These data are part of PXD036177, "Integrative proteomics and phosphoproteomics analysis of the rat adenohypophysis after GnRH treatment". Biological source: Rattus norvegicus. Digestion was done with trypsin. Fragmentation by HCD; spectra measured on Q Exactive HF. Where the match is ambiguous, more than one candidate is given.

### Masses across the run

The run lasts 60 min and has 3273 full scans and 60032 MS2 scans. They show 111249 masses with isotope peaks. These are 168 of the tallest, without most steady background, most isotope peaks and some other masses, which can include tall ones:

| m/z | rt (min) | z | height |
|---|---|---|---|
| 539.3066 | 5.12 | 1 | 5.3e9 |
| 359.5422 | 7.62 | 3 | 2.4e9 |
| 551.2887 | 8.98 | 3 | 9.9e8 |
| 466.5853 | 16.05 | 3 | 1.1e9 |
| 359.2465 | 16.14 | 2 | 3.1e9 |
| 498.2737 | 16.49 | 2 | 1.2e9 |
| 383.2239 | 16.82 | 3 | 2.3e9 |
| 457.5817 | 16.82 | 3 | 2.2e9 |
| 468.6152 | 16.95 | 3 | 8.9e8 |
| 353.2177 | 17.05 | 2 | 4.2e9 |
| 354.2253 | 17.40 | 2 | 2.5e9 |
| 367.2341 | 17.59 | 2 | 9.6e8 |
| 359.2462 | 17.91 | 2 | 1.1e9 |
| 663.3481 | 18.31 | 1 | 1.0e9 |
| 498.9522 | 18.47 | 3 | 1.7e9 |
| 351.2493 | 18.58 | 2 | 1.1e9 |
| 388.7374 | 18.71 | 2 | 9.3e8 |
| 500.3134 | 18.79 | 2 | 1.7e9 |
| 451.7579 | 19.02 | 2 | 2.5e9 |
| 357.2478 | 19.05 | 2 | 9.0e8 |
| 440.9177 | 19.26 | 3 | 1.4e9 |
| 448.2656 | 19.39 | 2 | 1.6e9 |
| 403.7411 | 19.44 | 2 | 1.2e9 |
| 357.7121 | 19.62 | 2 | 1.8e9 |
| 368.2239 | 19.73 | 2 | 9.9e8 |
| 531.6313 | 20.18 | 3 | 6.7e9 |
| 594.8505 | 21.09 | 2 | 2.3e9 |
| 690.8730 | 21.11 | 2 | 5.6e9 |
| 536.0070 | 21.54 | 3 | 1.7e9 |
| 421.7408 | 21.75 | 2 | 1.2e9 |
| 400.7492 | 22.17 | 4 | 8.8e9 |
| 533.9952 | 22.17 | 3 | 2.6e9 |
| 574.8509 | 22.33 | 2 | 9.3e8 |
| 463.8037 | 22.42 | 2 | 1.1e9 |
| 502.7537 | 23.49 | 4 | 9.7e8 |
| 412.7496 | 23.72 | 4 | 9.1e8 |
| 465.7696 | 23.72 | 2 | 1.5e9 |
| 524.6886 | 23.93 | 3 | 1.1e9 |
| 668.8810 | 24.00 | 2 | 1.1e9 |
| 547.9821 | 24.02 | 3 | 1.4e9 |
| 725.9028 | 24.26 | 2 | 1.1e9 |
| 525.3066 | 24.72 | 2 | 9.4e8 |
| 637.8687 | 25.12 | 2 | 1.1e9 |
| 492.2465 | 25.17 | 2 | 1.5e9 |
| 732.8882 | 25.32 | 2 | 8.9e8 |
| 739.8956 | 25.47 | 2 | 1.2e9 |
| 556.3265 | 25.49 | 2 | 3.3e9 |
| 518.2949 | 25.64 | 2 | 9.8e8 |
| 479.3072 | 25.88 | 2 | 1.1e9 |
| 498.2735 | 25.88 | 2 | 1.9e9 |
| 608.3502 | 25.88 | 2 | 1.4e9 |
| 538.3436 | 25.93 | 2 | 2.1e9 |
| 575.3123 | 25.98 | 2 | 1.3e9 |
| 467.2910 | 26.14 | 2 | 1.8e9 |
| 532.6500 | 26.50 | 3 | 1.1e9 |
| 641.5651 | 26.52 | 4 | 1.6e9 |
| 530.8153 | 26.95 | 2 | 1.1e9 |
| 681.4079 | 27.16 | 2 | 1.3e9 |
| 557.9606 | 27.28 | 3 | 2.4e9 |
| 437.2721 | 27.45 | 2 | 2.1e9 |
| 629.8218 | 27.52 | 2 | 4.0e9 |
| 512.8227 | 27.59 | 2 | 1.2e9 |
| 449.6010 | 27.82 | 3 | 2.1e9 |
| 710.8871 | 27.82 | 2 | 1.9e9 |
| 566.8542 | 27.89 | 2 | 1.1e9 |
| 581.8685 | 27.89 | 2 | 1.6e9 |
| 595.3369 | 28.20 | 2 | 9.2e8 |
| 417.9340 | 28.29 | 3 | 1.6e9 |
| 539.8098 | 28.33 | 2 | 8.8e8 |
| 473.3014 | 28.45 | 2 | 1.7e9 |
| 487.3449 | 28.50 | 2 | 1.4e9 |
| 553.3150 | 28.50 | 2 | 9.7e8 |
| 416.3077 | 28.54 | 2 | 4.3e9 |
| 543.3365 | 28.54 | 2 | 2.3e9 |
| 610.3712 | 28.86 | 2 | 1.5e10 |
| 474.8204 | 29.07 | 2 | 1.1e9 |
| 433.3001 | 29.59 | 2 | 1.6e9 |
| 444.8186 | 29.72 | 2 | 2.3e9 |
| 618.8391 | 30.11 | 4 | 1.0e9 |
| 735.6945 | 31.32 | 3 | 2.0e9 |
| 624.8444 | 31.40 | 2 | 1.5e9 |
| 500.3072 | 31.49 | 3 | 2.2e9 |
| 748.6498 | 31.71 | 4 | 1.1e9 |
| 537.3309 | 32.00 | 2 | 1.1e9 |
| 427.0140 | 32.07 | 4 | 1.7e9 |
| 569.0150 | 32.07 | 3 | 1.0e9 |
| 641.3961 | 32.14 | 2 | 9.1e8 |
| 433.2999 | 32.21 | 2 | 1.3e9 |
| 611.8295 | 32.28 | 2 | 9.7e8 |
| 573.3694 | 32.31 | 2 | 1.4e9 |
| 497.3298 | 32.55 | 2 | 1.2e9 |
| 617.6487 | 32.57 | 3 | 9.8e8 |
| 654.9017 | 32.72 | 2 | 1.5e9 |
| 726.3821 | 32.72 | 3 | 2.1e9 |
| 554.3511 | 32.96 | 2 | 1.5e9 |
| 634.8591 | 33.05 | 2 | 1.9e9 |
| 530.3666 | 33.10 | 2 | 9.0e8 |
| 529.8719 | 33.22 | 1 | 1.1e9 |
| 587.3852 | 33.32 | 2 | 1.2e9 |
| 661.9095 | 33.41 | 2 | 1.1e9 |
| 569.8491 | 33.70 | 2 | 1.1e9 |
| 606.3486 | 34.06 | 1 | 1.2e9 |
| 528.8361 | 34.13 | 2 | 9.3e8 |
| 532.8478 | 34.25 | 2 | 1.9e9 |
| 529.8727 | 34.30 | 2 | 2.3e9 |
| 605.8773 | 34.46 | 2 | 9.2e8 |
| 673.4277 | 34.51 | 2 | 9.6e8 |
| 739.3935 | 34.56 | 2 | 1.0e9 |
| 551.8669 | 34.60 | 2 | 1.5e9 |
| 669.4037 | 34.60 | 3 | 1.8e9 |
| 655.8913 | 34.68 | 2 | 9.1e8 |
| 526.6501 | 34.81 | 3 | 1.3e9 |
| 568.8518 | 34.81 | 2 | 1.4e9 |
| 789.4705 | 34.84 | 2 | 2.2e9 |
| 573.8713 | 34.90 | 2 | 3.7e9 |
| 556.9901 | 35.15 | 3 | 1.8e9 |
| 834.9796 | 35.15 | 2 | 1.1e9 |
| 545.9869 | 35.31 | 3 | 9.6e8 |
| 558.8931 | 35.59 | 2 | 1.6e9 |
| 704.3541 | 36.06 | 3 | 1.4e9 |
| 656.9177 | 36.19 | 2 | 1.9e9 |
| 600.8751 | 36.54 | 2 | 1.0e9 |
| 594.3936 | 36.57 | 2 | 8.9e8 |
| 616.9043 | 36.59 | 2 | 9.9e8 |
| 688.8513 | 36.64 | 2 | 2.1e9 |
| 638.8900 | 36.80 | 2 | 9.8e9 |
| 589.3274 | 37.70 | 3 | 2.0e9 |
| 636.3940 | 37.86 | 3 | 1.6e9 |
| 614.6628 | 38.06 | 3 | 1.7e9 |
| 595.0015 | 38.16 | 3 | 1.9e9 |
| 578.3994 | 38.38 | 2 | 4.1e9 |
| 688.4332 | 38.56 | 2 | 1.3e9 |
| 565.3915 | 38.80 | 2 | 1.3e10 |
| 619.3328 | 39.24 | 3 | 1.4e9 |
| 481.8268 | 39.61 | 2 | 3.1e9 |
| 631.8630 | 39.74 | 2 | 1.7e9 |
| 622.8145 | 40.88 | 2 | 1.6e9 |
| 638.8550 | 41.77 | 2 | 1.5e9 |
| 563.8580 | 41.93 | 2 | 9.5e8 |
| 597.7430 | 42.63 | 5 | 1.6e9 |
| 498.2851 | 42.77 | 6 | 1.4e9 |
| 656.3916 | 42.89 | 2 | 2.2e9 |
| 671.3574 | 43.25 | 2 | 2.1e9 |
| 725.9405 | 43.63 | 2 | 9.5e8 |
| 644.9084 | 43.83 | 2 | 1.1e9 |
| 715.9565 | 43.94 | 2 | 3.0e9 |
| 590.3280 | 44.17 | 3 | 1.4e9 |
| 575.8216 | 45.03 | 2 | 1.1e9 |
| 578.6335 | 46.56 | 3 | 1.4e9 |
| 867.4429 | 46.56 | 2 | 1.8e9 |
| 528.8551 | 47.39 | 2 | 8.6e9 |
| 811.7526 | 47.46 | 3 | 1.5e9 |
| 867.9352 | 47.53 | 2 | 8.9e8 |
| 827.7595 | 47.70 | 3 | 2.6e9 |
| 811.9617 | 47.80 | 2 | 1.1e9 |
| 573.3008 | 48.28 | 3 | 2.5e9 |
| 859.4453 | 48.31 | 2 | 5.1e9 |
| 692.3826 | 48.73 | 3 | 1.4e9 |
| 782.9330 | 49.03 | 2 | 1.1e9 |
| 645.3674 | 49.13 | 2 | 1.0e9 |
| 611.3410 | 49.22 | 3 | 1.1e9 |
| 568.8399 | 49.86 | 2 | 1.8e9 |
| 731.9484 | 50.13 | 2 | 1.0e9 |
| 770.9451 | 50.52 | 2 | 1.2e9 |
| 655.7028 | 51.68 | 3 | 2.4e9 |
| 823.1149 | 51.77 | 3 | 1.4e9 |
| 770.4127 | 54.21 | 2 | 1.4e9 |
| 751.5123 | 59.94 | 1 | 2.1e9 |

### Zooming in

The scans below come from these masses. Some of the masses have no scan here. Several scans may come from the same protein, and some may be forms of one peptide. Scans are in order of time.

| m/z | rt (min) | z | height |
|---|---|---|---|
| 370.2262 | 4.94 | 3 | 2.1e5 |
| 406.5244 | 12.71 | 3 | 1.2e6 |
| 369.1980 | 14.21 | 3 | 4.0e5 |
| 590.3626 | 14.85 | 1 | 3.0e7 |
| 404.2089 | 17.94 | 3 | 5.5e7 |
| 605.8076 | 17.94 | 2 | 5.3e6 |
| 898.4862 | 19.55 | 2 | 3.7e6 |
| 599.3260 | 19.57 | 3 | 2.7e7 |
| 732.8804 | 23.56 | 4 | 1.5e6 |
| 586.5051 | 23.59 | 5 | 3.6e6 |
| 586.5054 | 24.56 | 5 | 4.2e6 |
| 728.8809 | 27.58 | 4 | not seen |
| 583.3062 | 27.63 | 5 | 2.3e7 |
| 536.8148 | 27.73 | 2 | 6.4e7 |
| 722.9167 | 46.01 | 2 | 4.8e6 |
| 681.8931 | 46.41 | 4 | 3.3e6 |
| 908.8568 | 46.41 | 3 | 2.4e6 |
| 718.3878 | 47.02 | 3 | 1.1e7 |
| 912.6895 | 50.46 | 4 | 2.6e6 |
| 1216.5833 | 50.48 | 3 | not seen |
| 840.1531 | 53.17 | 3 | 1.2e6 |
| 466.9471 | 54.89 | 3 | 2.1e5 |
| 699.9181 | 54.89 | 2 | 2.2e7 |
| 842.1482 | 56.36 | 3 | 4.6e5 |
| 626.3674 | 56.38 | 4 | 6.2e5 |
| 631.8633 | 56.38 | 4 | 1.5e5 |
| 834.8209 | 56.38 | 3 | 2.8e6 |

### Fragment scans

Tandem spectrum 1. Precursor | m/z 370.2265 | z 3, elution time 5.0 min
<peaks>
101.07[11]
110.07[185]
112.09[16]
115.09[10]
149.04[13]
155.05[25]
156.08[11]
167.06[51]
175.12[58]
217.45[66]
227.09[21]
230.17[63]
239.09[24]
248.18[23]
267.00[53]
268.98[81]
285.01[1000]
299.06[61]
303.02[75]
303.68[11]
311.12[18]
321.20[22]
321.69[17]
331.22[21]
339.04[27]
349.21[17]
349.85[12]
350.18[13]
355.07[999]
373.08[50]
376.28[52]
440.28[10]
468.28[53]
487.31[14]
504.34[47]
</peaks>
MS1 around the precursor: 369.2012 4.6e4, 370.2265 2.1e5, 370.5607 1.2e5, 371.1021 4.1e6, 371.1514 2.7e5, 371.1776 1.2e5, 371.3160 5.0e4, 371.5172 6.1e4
Ranked matches: not identified

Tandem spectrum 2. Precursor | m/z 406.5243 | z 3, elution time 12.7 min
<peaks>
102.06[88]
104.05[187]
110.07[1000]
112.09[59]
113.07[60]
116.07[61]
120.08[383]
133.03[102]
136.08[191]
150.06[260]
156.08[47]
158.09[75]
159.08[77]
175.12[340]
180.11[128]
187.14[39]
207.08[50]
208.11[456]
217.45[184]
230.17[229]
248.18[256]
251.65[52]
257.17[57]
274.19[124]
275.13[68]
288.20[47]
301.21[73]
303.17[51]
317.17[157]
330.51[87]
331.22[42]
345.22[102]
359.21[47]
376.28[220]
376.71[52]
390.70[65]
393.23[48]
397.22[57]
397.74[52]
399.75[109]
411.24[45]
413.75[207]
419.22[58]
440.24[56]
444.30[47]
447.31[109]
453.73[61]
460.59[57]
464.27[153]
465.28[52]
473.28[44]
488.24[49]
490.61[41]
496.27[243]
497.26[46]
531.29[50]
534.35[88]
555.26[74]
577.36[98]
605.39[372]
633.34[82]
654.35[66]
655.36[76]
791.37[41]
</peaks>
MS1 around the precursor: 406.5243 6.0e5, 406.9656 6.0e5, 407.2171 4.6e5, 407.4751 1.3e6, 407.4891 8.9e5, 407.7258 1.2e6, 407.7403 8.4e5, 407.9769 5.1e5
Ranked matches:
1. [TMT6plex]-EHHFGSSGM - 99%
Peak identities: y1 at 150.06 | y2 at 207.08 | b1 at 359.21 | b2 at 496.27 | b3 at 633.34 | b3++ at 317.17 | b4++ at 390.70 | b5++ at 419.22 | b6-H2O++ at 453.73 | a1 at 331.22 | imm(E) at 102.06 | imm(M) at 104.05 | imm(H) at 110.07 | imm(F) at 120.08 | whole tag at 230.17

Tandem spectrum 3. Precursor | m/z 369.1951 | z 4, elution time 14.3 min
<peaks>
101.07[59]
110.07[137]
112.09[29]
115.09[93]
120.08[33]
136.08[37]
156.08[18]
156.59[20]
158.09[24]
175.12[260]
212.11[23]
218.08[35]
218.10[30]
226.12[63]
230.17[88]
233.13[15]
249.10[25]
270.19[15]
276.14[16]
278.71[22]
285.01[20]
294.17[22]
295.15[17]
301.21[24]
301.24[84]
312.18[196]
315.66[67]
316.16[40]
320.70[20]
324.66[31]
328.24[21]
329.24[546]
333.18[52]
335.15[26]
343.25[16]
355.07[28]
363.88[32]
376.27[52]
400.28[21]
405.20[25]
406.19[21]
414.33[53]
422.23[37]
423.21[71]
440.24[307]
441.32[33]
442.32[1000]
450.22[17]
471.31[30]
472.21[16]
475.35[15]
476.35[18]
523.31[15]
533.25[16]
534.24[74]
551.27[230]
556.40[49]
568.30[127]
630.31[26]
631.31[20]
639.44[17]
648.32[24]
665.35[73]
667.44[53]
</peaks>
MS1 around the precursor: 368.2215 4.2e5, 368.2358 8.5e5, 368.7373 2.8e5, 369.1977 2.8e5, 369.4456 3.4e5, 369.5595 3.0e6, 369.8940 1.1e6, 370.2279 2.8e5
Ranked matches: unknown

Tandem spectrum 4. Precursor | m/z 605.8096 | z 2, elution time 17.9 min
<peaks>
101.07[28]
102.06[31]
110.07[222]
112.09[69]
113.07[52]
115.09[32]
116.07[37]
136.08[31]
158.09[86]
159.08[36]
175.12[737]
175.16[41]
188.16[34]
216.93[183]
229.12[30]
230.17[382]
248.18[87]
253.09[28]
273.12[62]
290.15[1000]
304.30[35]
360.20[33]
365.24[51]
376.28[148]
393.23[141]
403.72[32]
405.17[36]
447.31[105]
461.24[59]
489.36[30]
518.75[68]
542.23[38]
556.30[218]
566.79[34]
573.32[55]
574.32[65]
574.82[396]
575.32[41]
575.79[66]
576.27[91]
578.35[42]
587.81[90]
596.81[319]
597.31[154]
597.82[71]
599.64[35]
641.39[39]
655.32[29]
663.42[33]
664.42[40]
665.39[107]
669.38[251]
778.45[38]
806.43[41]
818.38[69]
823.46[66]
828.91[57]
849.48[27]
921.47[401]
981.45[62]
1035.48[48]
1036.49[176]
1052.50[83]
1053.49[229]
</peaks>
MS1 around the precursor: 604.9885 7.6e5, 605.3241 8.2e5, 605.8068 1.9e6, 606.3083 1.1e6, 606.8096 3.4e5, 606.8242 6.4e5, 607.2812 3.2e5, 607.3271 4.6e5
Ranked matches:
1. [TMT6plex]-YYLHDDR - 99%
Peak identities: y1 at 175.12 | y2 at 290.15 | y3 at 405.17 | y4 at 542.23 | y5 at 655.32 | y6 at 818.38 | b1 at 393.23 | b2 at 556.30 | b3 at 669.38 | b4 at 806.43 | b4++ at 403.72 | b5 at 921.47 | b5++ at 461.24 | b6 at 1036.49 | b6++ at 518.75 | y1-NH3 at 158.09 | y2-NH3 at 273.12 | a1 at 365.24 | a3 at 641.39 | a4 at 778.45 | int(HD) at 253.09 | imm(H) at 110.07 | imm(R-NH3) at 112.09 | imm(Y) at 136.08 | whole tag at 230.17

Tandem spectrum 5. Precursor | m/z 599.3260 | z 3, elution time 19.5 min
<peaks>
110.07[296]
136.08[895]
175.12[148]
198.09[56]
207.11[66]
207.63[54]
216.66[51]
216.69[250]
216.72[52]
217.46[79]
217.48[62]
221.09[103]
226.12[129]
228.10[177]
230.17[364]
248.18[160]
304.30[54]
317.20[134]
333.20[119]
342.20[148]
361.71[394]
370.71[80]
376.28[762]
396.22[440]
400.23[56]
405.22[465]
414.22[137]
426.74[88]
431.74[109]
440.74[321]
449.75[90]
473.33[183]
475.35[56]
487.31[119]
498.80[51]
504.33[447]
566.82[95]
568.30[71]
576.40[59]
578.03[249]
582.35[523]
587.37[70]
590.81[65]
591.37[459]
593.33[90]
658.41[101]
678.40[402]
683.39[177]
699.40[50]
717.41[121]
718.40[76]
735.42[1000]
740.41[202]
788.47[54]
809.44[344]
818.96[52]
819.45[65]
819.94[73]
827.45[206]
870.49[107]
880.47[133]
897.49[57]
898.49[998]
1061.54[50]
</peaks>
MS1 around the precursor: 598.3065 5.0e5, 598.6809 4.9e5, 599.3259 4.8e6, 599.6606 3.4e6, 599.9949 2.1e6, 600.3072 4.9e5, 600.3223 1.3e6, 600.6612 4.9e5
Ranked matches:
1. [TMT6plex]-SPPATGSAYGSSQK[TMT6plex] - 99%
Peak identities: y1 at 376.28 | y2 at 504.33 | y3 at 591.37 | y4 at 678.40 | y5 at 735.42 | y6++ at 449.75 | b1 at 317.20 | b4 at 582.35 | b5 at 683.39 | b6 at 740.41 | b7 at 827.45 | b8 at 898.49 | b9 at 1061.54 | y2-NH3 at 487.31 | y5-H2O at 717.41 | y6-H2O++ at 440.74 | b7-H2O at 809.44 | b8-H2O at 880.47 | a8 at 870.49 | p-H2O+++ at 593.33 | int(YG) at 221.09 | imm(Y) at 136.08 | whole tag at 230.17

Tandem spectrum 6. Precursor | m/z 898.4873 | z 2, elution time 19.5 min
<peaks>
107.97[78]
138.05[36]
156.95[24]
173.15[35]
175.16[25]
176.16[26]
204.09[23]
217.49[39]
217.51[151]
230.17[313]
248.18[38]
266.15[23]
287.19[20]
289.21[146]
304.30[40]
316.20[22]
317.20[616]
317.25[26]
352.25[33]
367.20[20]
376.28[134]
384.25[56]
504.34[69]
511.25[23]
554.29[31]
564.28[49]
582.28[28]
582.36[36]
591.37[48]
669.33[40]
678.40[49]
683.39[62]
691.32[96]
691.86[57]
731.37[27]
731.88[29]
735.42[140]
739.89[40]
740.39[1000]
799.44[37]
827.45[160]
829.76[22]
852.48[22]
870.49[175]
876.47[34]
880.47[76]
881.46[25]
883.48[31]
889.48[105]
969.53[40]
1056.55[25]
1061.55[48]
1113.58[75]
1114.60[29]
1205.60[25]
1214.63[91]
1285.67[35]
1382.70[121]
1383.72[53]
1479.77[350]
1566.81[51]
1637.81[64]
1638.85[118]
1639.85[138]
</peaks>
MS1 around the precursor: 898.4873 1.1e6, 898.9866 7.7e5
Same neutral mass as scan 5, at another charge and at about the same time. The peaks in common include that scan's b5, b7, b9, y1, y2, y3, y4 and y5.
Ranked matches:
1. [TMT6plex]-SPPATGSAYGSSQK[TMT6plex] - 99%
Peak identities: y1 at 376.28 | y2 at 504.34 | y3 at 591.37 | y4 at 678.40 | y5 at 735.42 | y7 at 969.53 | y8 at 1056.55 | y9 at 1113.58 | y10 at 1214.63 | y11 at 1285.67 | y12 at 1382.70 | y12++ at 691.86 | y13 at 1479.77 | y13++ at 740.39 | b1 at 317.20 | b5 at 683.39 | b7 at 827.45 | b9 at 1061.55 | b11 at 1205.60 | y6-NH3 at 881.46 | y13-H2O++ at 731.37 | y13-NH3++ at 731.88 | b8-H2O at 880.47 | a1 at 289.21 | p-H2O++ at 889.48 | int(PPA) at 266.15 | int(PPAT) at 367.20 | int(PPATGS) at 511.25 | whole tag at 230.17

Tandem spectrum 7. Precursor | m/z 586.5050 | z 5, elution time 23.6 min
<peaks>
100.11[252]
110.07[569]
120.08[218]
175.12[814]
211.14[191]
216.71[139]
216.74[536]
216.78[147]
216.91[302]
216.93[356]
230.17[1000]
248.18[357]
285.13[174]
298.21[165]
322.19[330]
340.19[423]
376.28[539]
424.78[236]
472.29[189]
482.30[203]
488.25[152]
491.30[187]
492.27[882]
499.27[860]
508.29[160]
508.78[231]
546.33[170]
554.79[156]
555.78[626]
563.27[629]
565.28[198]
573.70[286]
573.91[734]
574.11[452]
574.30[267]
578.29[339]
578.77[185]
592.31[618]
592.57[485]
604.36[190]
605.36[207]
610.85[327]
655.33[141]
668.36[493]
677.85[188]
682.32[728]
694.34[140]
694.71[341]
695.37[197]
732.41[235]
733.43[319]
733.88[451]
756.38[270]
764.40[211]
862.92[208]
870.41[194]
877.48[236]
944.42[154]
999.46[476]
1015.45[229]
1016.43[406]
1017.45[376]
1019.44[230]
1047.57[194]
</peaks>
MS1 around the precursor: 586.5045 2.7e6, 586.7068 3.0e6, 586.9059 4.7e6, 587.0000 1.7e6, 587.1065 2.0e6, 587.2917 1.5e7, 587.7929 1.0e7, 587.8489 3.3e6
Ranked matches:
1. [TMT6plex]-M[Oxidation]ADFHK[TMT6plex]EEMDEQDK[TMT6plex]DK[TMT6plex] - 98%
Peak identities: y1 at 376.28 | y2 at 491.30 | y3++ at 424.78 | y4++ at 482.30 | y5++ at 546.33 | y6++ at 610.85 | y7++ at 668.36 | y8++ at 733.88 | y10++ at 862.92 | y11+++ at 694.71 | b3 at 563.27 | b8+++ at 488.25 | b3-CH4SO at 499.27 | p-CH4SO^5 at 573.70 | imm(H) at 110.07 | imm(F) at 120.08 | whole tag at 230.17 | p-CH4SO^5 13C at 573.91 | p-CH4SO^5 13C2 at 574.11 | p-CH4SO^5 13C3 at 574.30

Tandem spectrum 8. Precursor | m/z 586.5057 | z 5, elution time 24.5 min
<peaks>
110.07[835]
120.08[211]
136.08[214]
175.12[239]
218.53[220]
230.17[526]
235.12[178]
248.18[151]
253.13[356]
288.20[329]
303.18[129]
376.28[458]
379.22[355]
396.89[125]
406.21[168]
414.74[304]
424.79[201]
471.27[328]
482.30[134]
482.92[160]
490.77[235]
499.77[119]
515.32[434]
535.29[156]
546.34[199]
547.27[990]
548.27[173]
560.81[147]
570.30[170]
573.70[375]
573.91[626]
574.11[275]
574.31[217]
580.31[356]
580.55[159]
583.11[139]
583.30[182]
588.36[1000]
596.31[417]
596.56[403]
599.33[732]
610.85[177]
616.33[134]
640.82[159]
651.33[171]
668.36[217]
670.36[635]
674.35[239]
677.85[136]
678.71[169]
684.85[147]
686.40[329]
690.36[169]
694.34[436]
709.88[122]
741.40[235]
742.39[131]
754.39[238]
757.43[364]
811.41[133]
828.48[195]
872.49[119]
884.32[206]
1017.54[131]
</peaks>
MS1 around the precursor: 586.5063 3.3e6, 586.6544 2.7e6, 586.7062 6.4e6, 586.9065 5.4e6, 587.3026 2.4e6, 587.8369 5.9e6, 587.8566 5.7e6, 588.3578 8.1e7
Same precursor as scan 7. A modification may sit on another residue here, which would move the fragments between the two sites. Shared peaks include scan 7's y1, y3++, y4++, y6++ and y7++.
Ranked matches:
1. [TMT6plex]-MADFHK[TMT6plex]EEM[Oxidation]DEQDK[TMT6plex]DK[TMT6plex] - 99%
Peak identities: y1 at 376.28 | y3++ at 424.79 | y4++ at 482.30 | y6++ at 610.85 | y7++ at 668.36 | b3 at 547.27 | b4 at 694.34 | b6+++ at 396.89 | b8+++ at 482.92 | p-CH4SO^5 at 573.70 | imm(H) at 110.07 | imm(F) at 120.08 | whole tag at 230.17 | p-CH4SO^5 13C at 573.91 | p-CH4SO^5 13C2 at 574.11 | p-CH4SO^5 13C3 at 574.31

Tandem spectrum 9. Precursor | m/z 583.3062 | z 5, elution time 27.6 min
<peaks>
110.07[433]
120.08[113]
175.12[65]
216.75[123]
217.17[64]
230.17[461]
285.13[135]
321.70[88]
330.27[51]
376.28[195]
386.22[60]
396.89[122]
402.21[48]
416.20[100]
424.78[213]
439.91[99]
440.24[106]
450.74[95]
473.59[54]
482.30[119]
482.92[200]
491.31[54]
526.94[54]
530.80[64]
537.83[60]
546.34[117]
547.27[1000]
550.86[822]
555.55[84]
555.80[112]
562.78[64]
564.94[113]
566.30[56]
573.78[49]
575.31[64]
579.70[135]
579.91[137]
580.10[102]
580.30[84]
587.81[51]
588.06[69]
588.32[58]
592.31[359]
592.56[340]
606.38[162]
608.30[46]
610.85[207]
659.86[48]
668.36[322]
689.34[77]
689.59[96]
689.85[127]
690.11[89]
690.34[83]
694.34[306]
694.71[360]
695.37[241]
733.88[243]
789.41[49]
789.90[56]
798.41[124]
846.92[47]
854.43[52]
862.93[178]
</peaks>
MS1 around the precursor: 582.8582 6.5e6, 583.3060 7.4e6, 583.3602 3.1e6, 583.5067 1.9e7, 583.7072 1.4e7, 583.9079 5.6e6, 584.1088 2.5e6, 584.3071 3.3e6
Against scan 7, the neutral mass is about 15.99 Da lighter. Shared peaks include scan 7's y2, y3++, y4++, y6++, y7++, y8++, y10++ and y11+++. Shifted by that mass, divided by the ion's charge: scan 7's b3 to 547.27, b8+++ to 482.92.
Ranked matches:
1. [TMT6plex]-MADFHK[TMT6plex]EEMDEQDK[TMT6plex]DK[TMT6plex] - 99%
Peak identities: y1 at 376.28 | y2 at 491.31 | y3++ at 424.78 | y4++ at 482.30 | y6++ at 610.85 | y7++ at 668.36 | y8++ at 733.88 | y9++ at 798.41 | y10++ at 862.93 | y11+++ at 694.71 | b3 at 547.27 | b4 at 694.34 | b5++ at 416.20 | b6+++ at 396.89 | b7+++ at 439.91 | b8+++ at 482.92 | b10++ at 846.92 | b10+++ at 564.94 | y7-NH3++ at 659.86 | y9-NH3++ at 789.90 | p-H2O^5 at 579.70 | p-NH3^5 at 579.91 | int(FH) at 285.13 | int(DK[TMT6plex]D) at 588.32 | imm(H) at 110.07 | imm(F) at 120.08 | whole tag at 230.17 | b7+++ 13C at 440.24

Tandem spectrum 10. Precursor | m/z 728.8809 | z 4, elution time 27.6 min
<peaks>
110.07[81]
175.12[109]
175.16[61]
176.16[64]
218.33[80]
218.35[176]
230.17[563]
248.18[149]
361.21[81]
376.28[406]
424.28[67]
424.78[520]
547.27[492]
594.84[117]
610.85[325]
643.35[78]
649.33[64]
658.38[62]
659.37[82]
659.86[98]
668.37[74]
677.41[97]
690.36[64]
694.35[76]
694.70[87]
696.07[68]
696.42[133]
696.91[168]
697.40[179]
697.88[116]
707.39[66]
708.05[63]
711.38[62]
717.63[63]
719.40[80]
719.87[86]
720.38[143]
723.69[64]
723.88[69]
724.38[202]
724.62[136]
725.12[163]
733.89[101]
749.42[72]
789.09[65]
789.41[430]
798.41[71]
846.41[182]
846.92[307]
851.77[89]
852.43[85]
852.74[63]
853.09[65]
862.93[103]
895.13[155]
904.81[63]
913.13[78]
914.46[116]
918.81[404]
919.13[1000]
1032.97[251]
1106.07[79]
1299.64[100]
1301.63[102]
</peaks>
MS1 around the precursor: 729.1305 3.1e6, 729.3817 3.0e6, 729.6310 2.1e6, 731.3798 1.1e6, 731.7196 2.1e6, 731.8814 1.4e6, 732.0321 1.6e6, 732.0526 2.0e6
The same neutral mass as scan 9, in a different charge state and at about the same time. The peaks in common include that scan's y1, y3++, y6++, y7++, y8++, y9++, y10++ and y11+++.
Ranked matches:
1. [TMT6plex]-MADFHK[TMT6plex]EEMDEQDK[TMT6plex]DK[TMT6plex] - 99%
Peak identities: y1 at 376.28 | y3++ at 424.78 | y6++ at 610.85 | y7++ at 668.37 | y8++ at 733.89 | y9++ at 798.41 | y10++ at 862.93 | y11+++ at 694.70 | y13+++ at 789.41 | b1 at 361.21 | b3 at 547.27 | b4 at 694.35 | b6++ at 594.84 | b8++ at 723.88 | b10++ at 846.92 | b13++ at 1032.97 | b15+++ at 846.41 | y7-NH3++ at 659.86 | p-H2O++++ at 724.38 | p-NH3++++ at 724.62 | imm(H) at 110.07 | whole tag at 230.17

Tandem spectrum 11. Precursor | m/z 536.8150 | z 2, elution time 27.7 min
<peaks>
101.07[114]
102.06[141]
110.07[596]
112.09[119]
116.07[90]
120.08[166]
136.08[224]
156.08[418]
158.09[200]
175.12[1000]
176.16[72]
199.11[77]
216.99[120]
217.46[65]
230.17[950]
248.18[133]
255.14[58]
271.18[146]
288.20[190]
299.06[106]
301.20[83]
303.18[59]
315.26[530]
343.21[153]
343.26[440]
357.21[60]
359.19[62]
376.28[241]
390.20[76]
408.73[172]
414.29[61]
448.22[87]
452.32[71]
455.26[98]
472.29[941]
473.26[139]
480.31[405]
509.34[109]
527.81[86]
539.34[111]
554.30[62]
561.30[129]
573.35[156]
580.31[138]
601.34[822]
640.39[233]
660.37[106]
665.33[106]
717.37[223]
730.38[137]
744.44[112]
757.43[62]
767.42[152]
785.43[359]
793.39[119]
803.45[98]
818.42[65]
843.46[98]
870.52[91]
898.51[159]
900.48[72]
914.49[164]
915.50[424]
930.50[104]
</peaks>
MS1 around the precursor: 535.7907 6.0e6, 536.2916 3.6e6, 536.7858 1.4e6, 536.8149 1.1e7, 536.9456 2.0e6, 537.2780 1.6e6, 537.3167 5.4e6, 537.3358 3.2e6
Ranked matches:
1. [TMT6plex]-LEEPSLR - 90%
Peak identities: y1 at 175.12 | y2 at 288.20 | y6 at 730.38 | b1 at 343.26 | b2 at 472.29 | b3 at 601.34 | b5 at 785.43 | b6 at 898.51 | y1-NH3 at 158.09 | y2-NH3 at 271.18 | y4-NH3 at 455.26 | b5-H2O at 767.42 | a1 at 315.26 | a3 at 573.35 | a5 at 757.43 | p-H2O++ at 527.81 | imm(E) at 102.06 | imm(R-NH3) at 112.09 | whole tag at 230.17

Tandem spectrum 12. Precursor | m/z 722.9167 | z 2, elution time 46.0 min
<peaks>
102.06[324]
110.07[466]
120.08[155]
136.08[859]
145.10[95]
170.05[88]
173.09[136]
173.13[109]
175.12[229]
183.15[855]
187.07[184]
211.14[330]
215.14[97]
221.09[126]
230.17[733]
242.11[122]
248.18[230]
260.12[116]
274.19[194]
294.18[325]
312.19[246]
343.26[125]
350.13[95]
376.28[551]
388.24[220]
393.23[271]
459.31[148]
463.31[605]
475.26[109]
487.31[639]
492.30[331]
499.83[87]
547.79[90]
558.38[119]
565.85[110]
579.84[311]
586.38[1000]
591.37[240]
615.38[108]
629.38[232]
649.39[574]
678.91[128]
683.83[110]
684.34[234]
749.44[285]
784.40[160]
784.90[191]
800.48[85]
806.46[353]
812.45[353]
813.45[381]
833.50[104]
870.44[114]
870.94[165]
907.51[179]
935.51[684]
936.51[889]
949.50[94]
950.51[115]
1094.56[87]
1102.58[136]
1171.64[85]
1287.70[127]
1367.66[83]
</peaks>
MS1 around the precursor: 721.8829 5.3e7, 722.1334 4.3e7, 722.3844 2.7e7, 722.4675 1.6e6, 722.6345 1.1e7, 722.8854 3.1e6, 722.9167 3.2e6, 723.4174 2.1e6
Ranked matches:
1. [TMT6plex]-LSLEQLEEVR - 90%
Peak identities: y1 at 175.12 | y2 at 274.19 | y9 at 1102.58 | b1 at 343.26 | b5 at 800.48 | b8 at 1171.64 | imm(E) at 102.06 | whole tag at 230.17

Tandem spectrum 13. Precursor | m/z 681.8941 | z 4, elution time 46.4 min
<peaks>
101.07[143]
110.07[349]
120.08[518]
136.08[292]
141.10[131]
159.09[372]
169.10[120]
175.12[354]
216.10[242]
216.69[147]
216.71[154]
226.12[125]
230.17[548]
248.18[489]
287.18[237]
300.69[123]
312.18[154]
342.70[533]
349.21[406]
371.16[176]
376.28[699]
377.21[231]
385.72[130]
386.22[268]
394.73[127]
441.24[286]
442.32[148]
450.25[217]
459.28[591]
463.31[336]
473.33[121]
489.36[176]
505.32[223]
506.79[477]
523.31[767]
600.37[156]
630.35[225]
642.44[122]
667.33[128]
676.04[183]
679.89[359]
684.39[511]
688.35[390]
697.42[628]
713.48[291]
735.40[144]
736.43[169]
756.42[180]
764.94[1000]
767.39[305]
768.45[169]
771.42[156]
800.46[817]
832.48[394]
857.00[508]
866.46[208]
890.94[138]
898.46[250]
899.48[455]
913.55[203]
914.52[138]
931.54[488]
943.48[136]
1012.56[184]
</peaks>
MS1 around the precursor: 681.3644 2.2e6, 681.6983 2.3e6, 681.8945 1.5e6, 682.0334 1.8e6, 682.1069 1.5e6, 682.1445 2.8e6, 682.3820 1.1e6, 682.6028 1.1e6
Ranked matches:
1. [TMT6plex]-TAGPQSQLLAGIVVDK[TMT6plex]PPSTMR - 99%
Peak identities: y1 at 175.12 | y6 at 688.35 | y7++ at 523.31 | y9++ at 630.35 | y10++ at 679.89 | y11++ at 736.43 | y12++ at 764.94 | y13++ at 800.46 | y14++ at 857.00 | y15++ at 913.55 | b3 at 459.28 | b5 at 684.39 | b6 at 771.42 | b7 at 899.48 | b8 at 1012.56 | y12-NH3++ at 756.42 | int(AGP) at 226.12 | imm(Q) at 101.07 | whole tag at 230.17

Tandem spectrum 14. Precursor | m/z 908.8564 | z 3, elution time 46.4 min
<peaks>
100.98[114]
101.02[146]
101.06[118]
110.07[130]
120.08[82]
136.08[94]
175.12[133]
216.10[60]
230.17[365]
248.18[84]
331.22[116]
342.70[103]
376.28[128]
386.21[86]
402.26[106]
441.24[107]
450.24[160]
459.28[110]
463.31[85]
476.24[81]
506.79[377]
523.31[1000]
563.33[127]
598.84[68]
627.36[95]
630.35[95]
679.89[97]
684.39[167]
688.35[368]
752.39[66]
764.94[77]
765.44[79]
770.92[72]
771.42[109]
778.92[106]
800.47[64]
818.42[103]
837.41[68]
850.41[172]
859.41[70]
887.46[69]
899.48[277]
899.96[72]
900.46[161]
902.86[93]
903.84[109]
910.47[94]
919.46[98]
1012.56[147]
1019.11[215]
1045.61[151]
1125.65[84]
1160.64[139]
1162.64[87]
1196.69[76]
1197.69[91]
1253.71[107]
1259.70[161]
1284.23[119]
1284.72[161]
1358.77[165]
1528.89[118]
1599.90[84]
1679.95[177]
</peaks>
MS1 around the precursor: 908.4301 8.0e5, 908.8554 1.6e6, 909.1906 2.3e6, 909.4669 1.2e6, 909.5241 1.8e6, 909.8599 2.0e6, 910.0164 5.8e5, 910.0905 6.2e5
The same neutral mass as scan 13, in a different charge state and at about the same time. Shared peaks include scan 13's b7, b8, y1, y6, y7++, y9++, y10++ and y12++.
Ranked matches:
1. [TMT6plex]-TAGPQSQLLAGIVVDK[TMT6plex]PPSTMR - 99%
Peak identities: y1 at 175.12 | y6 at 688.35 | y7 at 1045.61 | y7++ at 523.31 | y8 at 1160.64 | y9 at 1259.70 | y9++ at 630.35 | y10 at 1358.77 | y10++ at 679.89 | y12 at 1528.89 | y12++ at 764.94 | y13 at 1599.90 | y21++ at 1197.69 | b1 at 331.22 | b2 at 402.26 | b3 at 459.28 | b5 at 684.39 | b6 at 771.42 | b7 at 899.48 | b8 at 1012.56 | b9 at 1125.65 | b10 at 1196.69 | b11 at 1253.71 | b15 at 1679.95 | b16++ at 1019.11 | y4-H2O at 476.24 | p-H2O+++ at 902.86 | int(QS) at 216.10 | whole tag at 230.17 | y12++ 13C at 765.44

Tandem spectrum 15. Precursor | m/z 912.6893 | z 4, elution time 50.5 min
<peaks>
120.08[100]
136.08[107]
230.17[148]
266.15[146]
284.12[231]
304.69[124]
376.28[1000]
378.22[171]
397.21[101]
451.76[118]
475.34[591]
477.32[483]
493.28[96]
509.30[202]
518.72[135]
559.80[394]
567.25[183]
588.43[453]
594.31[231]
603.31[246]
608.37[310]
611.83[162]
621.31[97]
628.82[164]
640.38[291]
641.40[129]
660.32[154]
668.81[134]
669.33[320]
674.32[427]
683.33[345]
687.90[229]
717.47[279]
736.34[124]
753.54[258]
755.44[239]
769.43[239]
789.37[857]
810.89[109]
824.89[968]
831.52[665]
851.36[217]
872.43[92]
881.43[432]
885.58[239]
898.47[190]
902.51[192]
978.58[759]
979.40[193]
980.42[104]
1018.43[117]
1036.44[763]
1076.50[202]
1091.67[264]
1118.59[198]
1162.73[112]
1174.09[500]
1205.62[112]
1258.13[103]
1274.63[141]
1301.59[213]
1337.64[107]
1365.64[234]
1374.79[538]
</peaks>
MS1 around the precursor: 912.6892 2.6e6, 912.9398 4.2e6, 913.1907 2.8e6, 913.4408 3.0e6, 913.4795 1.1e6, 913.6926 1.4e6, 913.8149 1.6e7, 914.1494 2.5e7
Ranked matches:
1. [TMT6plex]-FEDDDQGPPAPPNPFSHLMEGELEEYTK[TMT6plex] - 90%
Peak identities: y1 at 376.28 | y2 at 477.32 | y4 at 769.43 | y5 at 898.47 | y18++ at 1174.09 | y20++ at 1258.13 | b3 at 621.31 | b4 at 736.34 | b5 at 851.36 | b7 at 1036.44 | b10 at 1301.59 | b7-H2O at 1018.43 | int(PPA) at 266.15 | imm(F) at 120.08 | imm(Y) at 136.08 | whole tag at 230.17

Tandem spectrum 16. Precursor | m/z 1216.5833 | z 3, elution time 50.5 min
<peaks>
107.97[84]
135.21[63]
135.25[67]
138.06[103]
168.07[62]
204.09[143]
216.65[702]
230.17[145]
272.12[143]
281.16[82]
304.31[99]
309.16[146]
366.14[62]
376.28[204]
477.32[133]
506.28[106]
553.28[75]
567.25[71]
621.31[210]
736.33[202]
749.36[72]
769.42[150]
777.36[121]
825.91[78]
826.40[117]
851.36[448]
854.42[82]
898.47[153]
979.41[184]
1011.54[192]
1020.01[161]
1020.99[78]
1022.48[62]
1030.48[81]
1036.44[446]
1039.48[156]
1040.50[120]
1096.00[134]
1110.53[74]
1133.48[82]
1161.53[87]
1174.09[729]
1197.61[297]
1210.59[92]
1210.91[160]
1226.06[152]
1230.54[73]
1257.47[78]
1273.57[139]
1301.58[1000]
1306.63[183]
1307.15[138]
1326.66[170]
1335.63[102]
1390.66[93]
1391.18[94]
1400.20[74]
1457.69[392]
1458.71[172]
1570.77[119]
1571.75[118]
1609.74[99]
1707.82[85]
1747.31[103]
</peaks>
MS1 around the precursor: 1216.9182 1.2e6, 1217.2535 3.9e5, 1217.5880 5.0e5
Same neutral mass as scan 15, at another charge and at about the same time. Recurring here: that scan's b5, b7, b10, y1, y2, y4, y5 and y18++.
Ranked matches:
1. [TMT6plex]-FEDDDQGPPAPPNPFSHLMEGELEEYTK[TMT6plex] - 99%
Peak identities: y1 at 376.28 | y2 at 477.32 | y4 at 769.42 | y5 at 898.47 | y6 at 1011.54 | y8 at 1197.61 | y9 at 1326.66 | y10 at 1457.69 | y11 at 1570.77 | y12 at 1707.82 | y12++ at 854.42 | y15++ at 1020.01 | y18++ at 1174.09 | y21++ at 1306.63 | y26++ at 1571.75 | b2 at 506.28 | b3 at 621.31 | b4 at 736.33 | b5 at 851.36 | b6 at 979.41 | b7 at 1036.44 | b8 at 1133.48 | b9 at 1230.54 | b10 at 1301.58 | b13 at 1609.74 | b17++ at 1039.48 | b18++ at 1096.00 | b19++ at 1161.53 | b20++ at 1226.06 | y23-NH3++ at 1390.66 | b17-H2O++ at 1030.48 | p-H2O+++ at 1210.59 | p-NH3+++ at 1210.91 | int(PPN) at 309.16 | whole tag at 230.17

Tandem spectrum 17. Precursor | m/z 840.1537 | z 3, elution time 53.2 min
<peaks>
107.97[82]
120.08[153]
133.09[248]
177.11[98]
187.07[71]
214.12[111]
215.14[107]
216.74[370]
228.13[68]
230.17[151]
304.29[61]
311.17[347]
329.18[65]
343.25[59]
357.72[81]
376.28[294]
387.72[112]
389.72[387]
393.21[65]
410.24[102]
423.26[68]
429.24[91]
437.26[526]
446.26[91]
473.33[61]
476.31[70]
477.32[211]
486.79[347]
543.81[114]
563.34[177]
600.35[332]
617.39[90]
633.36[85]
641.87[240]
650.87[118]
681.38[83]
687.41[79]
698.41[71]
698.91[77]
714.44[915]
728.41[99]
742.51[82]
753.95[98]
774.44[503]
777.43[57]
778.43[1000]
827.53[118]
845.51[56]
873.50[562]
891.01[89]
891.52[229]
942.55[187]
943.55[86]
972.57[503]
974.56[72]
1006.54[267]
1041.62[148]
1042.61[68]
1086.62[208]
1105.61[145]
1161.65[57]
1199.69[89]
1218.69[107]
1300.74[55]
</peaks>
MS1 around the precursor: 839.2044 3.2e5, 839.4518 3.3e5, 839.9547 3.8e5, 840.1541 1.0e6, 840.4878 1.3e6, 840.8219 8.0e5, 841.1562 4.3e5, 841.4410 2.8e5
Ranked matches:
1. [TMT6plex]-VFSPNVVNLTLVDLPGM[Oxidation]TK[TMT6plex] - 99%
Peak identities: y1 at 376.28 | y2 at 477.32 | y4 at 681.38 | y5 at 778.43 | y5++ at 389.72 | y6 at 891.52 | y6++ at 446.26 | y7 at 1006.54 | y8 at 1105.61 | y9 at 1218.69 | b2 at 476.31 | b3 at 563.34 | b5 at 774.44 | b6 at 873.50 | b7 at 972.57 | b8 at 1086.62 | b9 at 1199.69 | b10 at 1300.74 | y4-CH4SO at 617.39 | y5-CH4SO at 714.44 | y5-CH4SO++ at 357.72 | y6-H2O++ at 437.26 | a6 at 845.51 | int(NV) at 214.12 | int(LT) at 215.14 | int(NL) at 228.13 | int(PNV) at 311.17 | int(NLT) at 329.18 | int(PNVV) at 410.24 | int(TLVD) at 429.24 | imm(F) at 120.08 | whole tag at 230.17

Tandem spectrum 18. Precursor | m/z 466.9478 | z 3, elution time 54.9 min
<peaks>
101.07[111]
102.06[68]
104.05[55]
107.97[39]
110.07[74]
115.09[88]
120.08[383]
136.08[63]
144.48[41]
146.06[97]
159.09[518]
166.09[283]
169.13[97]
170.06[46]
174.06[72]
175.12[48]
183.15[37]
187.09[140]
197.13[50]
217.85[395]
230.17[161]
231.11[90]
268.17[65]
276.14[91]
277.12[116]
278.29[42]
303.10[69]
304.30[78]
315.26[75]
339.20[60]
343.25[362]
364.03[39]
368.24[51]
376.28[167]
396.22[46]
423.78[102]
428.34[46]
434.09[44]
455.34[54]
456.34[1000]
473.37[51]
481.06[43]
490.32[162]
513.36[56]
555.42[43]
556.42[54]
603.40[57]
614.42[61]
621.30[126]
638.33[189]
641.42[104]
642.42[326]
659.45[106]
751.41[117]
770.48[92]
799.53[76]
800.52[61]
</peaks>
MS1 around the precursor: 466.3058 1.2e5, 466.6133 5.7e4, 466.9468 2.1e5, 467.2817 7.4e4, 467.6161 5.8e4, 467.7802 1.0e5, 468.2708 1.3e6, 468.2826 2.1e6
Ranked matches:
1. [Acetyl]-MEALIPVINK[TMT6plex] - 90%
Peak identities: y1 at 376.28 | y2 at 490.32 | y3 at 603.40 | y5 at 799.53 | y7++ at 513.36 | b1 at 174.06 | b2 at 303.10 | a1 at 146.06 | imm(E) at 102.06 | imm(M) at 104.05 | whole tag at 230.17

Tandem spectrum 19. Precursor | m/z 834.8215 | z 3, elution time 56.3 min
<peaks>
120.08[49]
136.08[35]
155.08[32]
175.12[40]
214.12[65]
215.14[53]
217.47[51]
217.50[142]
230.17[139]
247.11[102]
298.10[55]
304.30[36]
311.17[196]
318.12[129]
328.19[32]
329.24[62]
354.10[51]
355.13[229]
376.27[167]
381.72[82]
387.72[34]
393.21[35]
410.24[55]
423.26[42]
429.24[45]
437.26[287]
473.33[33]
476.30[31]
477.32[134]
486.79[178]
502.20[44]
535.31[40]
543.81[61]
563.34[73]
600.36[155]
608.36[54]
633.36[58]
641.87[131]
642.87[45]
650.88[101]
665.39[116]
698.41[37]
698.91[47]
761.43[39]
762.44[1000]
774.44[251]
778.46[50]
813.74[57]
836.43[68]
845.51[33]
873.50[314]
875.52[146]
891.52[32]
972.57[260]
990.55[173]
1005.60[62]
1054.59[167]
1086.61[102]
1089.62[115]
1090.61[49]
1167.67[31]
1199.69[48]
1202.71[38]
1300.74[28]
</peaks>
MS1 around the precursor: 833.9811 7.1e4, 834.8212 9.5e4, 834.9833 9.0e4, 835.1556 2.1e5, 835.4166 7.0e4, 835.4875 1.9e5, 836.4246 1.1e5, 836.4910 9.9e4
Compared with scan 17, the neutral mass is about 16.00 Da lighter. The peaks in common include scan 17's b5, b6, b7, b8, b9, b10, y1 and y2. Shifted by that mass, divided by the ion's charge: that scan's y4 to 665.39, y5 to 762.44, y5++ to 381.72, y6 to 875.52, y7 to 990.55.
Ranked matches:
1. [TMT6plex]-VFSPNVVNLTLVDLPGMTK[TMT6plex] - 99%
Peak identities: y1 at 376.27 | y2 at 477.32 | y3 at 608.36 | y4 at 665.39 | y5 at 762.44 | y5++ at 381.72 | y6 at 875.52 | y7 at 990.55 | y8 at 1089.62 | y9 at 1202.71 | b1 at 329.24 | b2 at 476.30 | b3 at 563.34 | b5 at 774.44 | b6 at 873.50 | b7 at 972.57 | b8 at 1086.61 | b9 at 1199.69 | b10 at 1300.74 | a6 at 845.51 | int(PG) at 155.08 | int(NV) at 214.12 | int(LT) at 215.14 | int(PNV) at 311.17 | int(LVD) at 328.19 | int(PNVV) at 410.24 | int(TLVD) at 429.24 | imm(F) at 120.08 | whole tag at 230.17

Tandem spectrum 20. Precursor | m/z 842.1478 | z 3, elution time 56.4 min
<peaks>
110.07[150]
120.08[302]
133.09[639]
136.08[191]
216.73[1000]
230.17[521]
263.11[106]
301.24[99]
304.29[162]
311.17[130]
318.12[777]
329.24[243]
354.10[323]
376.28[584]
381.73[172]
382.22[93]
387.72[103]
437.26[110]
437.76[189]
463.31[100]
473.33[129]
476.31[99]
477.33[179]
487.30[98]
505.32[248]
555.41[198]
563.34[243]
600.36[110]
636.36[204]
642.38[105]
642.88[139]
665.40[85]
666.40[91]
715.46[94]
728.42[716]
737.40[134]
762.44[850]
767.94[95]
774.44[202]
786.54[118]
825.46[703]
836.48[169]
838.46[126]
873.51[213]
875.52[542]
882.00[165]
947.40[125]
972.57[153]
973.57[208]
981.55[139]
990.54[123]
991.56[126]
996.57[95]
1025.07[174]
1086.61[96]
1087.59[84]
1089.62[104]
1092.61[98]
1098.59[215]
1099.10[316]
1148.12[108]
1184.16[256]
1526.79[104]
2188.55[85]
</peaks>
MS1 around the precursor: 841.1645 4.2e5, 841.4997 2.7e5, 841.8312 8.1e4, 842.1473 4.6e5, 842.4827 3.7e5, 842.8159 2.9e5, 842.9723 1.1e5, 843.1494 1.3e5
Ranked matches: none found

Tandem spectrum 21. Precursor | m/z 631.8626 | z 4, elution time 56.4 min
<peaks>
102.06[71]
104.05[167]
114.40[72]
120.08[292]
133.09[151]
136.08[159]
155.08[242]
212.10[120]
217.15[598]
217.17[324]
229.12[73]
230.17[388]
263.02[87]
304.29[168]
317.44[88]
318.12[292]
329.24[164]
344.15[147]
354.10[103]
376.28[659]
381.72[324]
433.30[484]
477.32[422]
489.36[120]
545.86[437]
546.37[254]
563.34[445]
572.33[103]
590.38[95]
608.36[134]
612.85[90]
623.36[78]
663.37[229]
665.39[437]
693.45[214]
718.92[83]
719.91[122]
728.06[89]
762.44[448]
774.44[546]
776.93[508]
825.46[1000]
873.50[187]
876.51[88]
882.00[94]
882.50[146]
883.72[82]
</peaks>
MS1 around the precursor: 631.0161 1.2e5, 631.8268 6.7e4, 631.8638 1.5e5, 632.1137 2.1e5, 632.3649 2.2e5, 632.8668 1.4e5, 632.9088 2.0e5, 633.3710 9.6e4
Relative to scan 19, this peptide measures about 21.98 Da heavier. The peaks in common include that scan's b5, b6, y1, y2, y3, y4, y5 and y5++.
Ranked matches:
1. [TMT6plex]-VFSPNVVNLTLVDLPGMTK[TMT6plex] and a sodium ion in place of a proton (+21.982 Da), position not fixed by the fragments - 90%
Peak identities: y1 at 376.28 | y2 at 477.32 | y3 at 608.36 | y4 at 665.39 | y5 at 762.44 | y5++ at 381.72 | y9++ at 612.85 | y10++ at 663.37 | y11++ at 719.91 | y12++ at 776.93 | b1 at 329.24 | b3 at 563.34 | b5 at 774.44 | b6 at 873.50 | int(PG) at 155.08 | int(PN) at 212.10 | imm(M) at 104.05 | imm(F) at 120.08 | whole tag at 230.17

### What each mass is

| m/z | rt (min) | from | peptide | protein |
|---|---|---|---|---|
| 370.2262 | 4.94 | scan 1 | no label | - |
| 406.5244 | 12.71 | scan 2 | [TMT6plex]-EHHFGSSGM | Thrap3 |
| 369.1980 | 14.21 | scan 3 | no label | - |
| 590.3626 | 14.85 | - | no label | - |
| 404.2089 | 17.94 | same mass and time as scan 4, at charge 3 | [TMT6plex]-YYLHDDR | Thrap3 |
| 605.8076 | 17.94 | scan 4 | [TMT6plex]-YYLHDDR | Thrap3 |
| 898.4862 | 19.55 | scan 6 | [TMT6plex]-SPPATGSAYGSSQK[TMT6plex] | Thrap3 |
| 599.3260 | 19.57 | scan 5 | [TMT6plex]-SPPATGSAYGSSQK[TMT6plex] | Thrap3 |
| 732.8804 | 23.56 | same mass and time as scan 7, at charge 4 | [TMT6plex]-M[Oxidation]ADFHK[TMT6plex]EEMDEQDK[TMT6plex]DK[TMT6plex] | Thrap3 |
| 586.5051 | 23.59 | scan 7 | [TMT6plex]-M[Oxidation]ADFHK[TMT6plex]EEMDEQDK[TMT6plex]DK[TMT6plex] | Thrap3 |
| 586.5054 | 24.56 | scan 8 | [TMT6plex]-MADFHK[TMT6plex]EEM[Oxidation]DEQDK[TMT6plex]DK[TMT6plex] | Thrap3 |
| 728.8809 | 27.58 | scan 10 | [TMT6plex]-MADFHK[TMT6plex]EEMDEQDK[TMT6plex]DK[TMT6plex] | Thrap3 |
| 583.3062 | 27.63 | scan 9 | [TMT6plex]-MADFHK[TMT6plex]EEMDEQDK[TMT6plex]DK[TMT6plex] | Thrap3 |
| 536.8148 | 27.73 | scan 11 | [TMT6plex]-LEEPSLR | Dnm1l |
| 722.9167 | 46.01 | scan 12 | [TMT6plex]-LSLEQLEEVR | Phkg2 |
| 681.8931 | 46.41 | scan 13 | [TMT6plex]-TAGPQSQLLAGIVVDK[TMT6plex]PPSTMR | Add3 |
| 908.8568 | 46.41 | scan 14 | [TMT6plex]-TAGPQSQLLAGIVVDK[TMT6plex]PPSTMR | Add3 |
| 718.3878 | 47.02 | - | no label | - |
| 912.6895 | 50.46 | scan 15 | [TMT6plex]-FEDDDQGPPAPPNPFSHLMEGELEEYTK[TMT6plex] | Add3 |
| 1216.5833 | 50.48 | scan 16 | [TMT6plex]-FEDDDQGPPAPPNPFSHLMEGELEEYTK[TMT6plex] | Add3 |
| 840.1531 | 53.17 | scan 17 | [TMT6plex]-VFSPNVVNLTLVDLPGM[Oxidation]TK[TMT6plex] | Dnm1l |
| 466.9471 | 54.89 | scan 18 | [Acetyl]-MEALIPVINK[TMT6plex] | Dnm1l |
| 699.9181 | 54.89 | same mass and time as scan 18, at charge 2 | [Acetyl]-MEALIPVINK[TMT6plex] | Dnm1l |
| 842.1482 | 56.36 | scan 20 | no label | - |
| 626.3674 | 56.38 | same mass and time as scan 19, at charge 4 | [TMT6plex]-VFSPNVVNLTLVDLPGMTK[TMT6plex] | Dnm1l |
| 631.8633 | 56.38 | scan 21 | [TMT6plex]-VFSPNVVNLTLVDLPGMTK[TMT6plex] + a sodium ion in place of a proton (+21.982 Da) (site open) | Dnm1l |
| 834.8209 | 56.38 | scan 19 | [TMT6plex]-VFSPNVVNLTLVDLPGMTK[TMT6plex] | Dnm1l |

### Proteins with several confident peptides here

- Scans 2, 4, 5, 6, 7, 8, 9 and 10: 4 peptides of Thyroid hormone receptor-associated protein 3 (Thrap3, Q5M7V8). These scans cover residues 320-333, 419-434, 637-645 and 876-882 of its 951 residues.
- Scans 11, 17, 18, 19 and 21: 3 peptides of Dynamin-1-like protein (Dnm1l, O35303). These scans cover residues 1-10, 147-165 and 437-443 of its 755 residues.
- Scans 13, 14, 15 and 16: 2 peptides of Gamma-adducin (Add3, Q62847). These scans cover residues 518-567 of its 705 residues.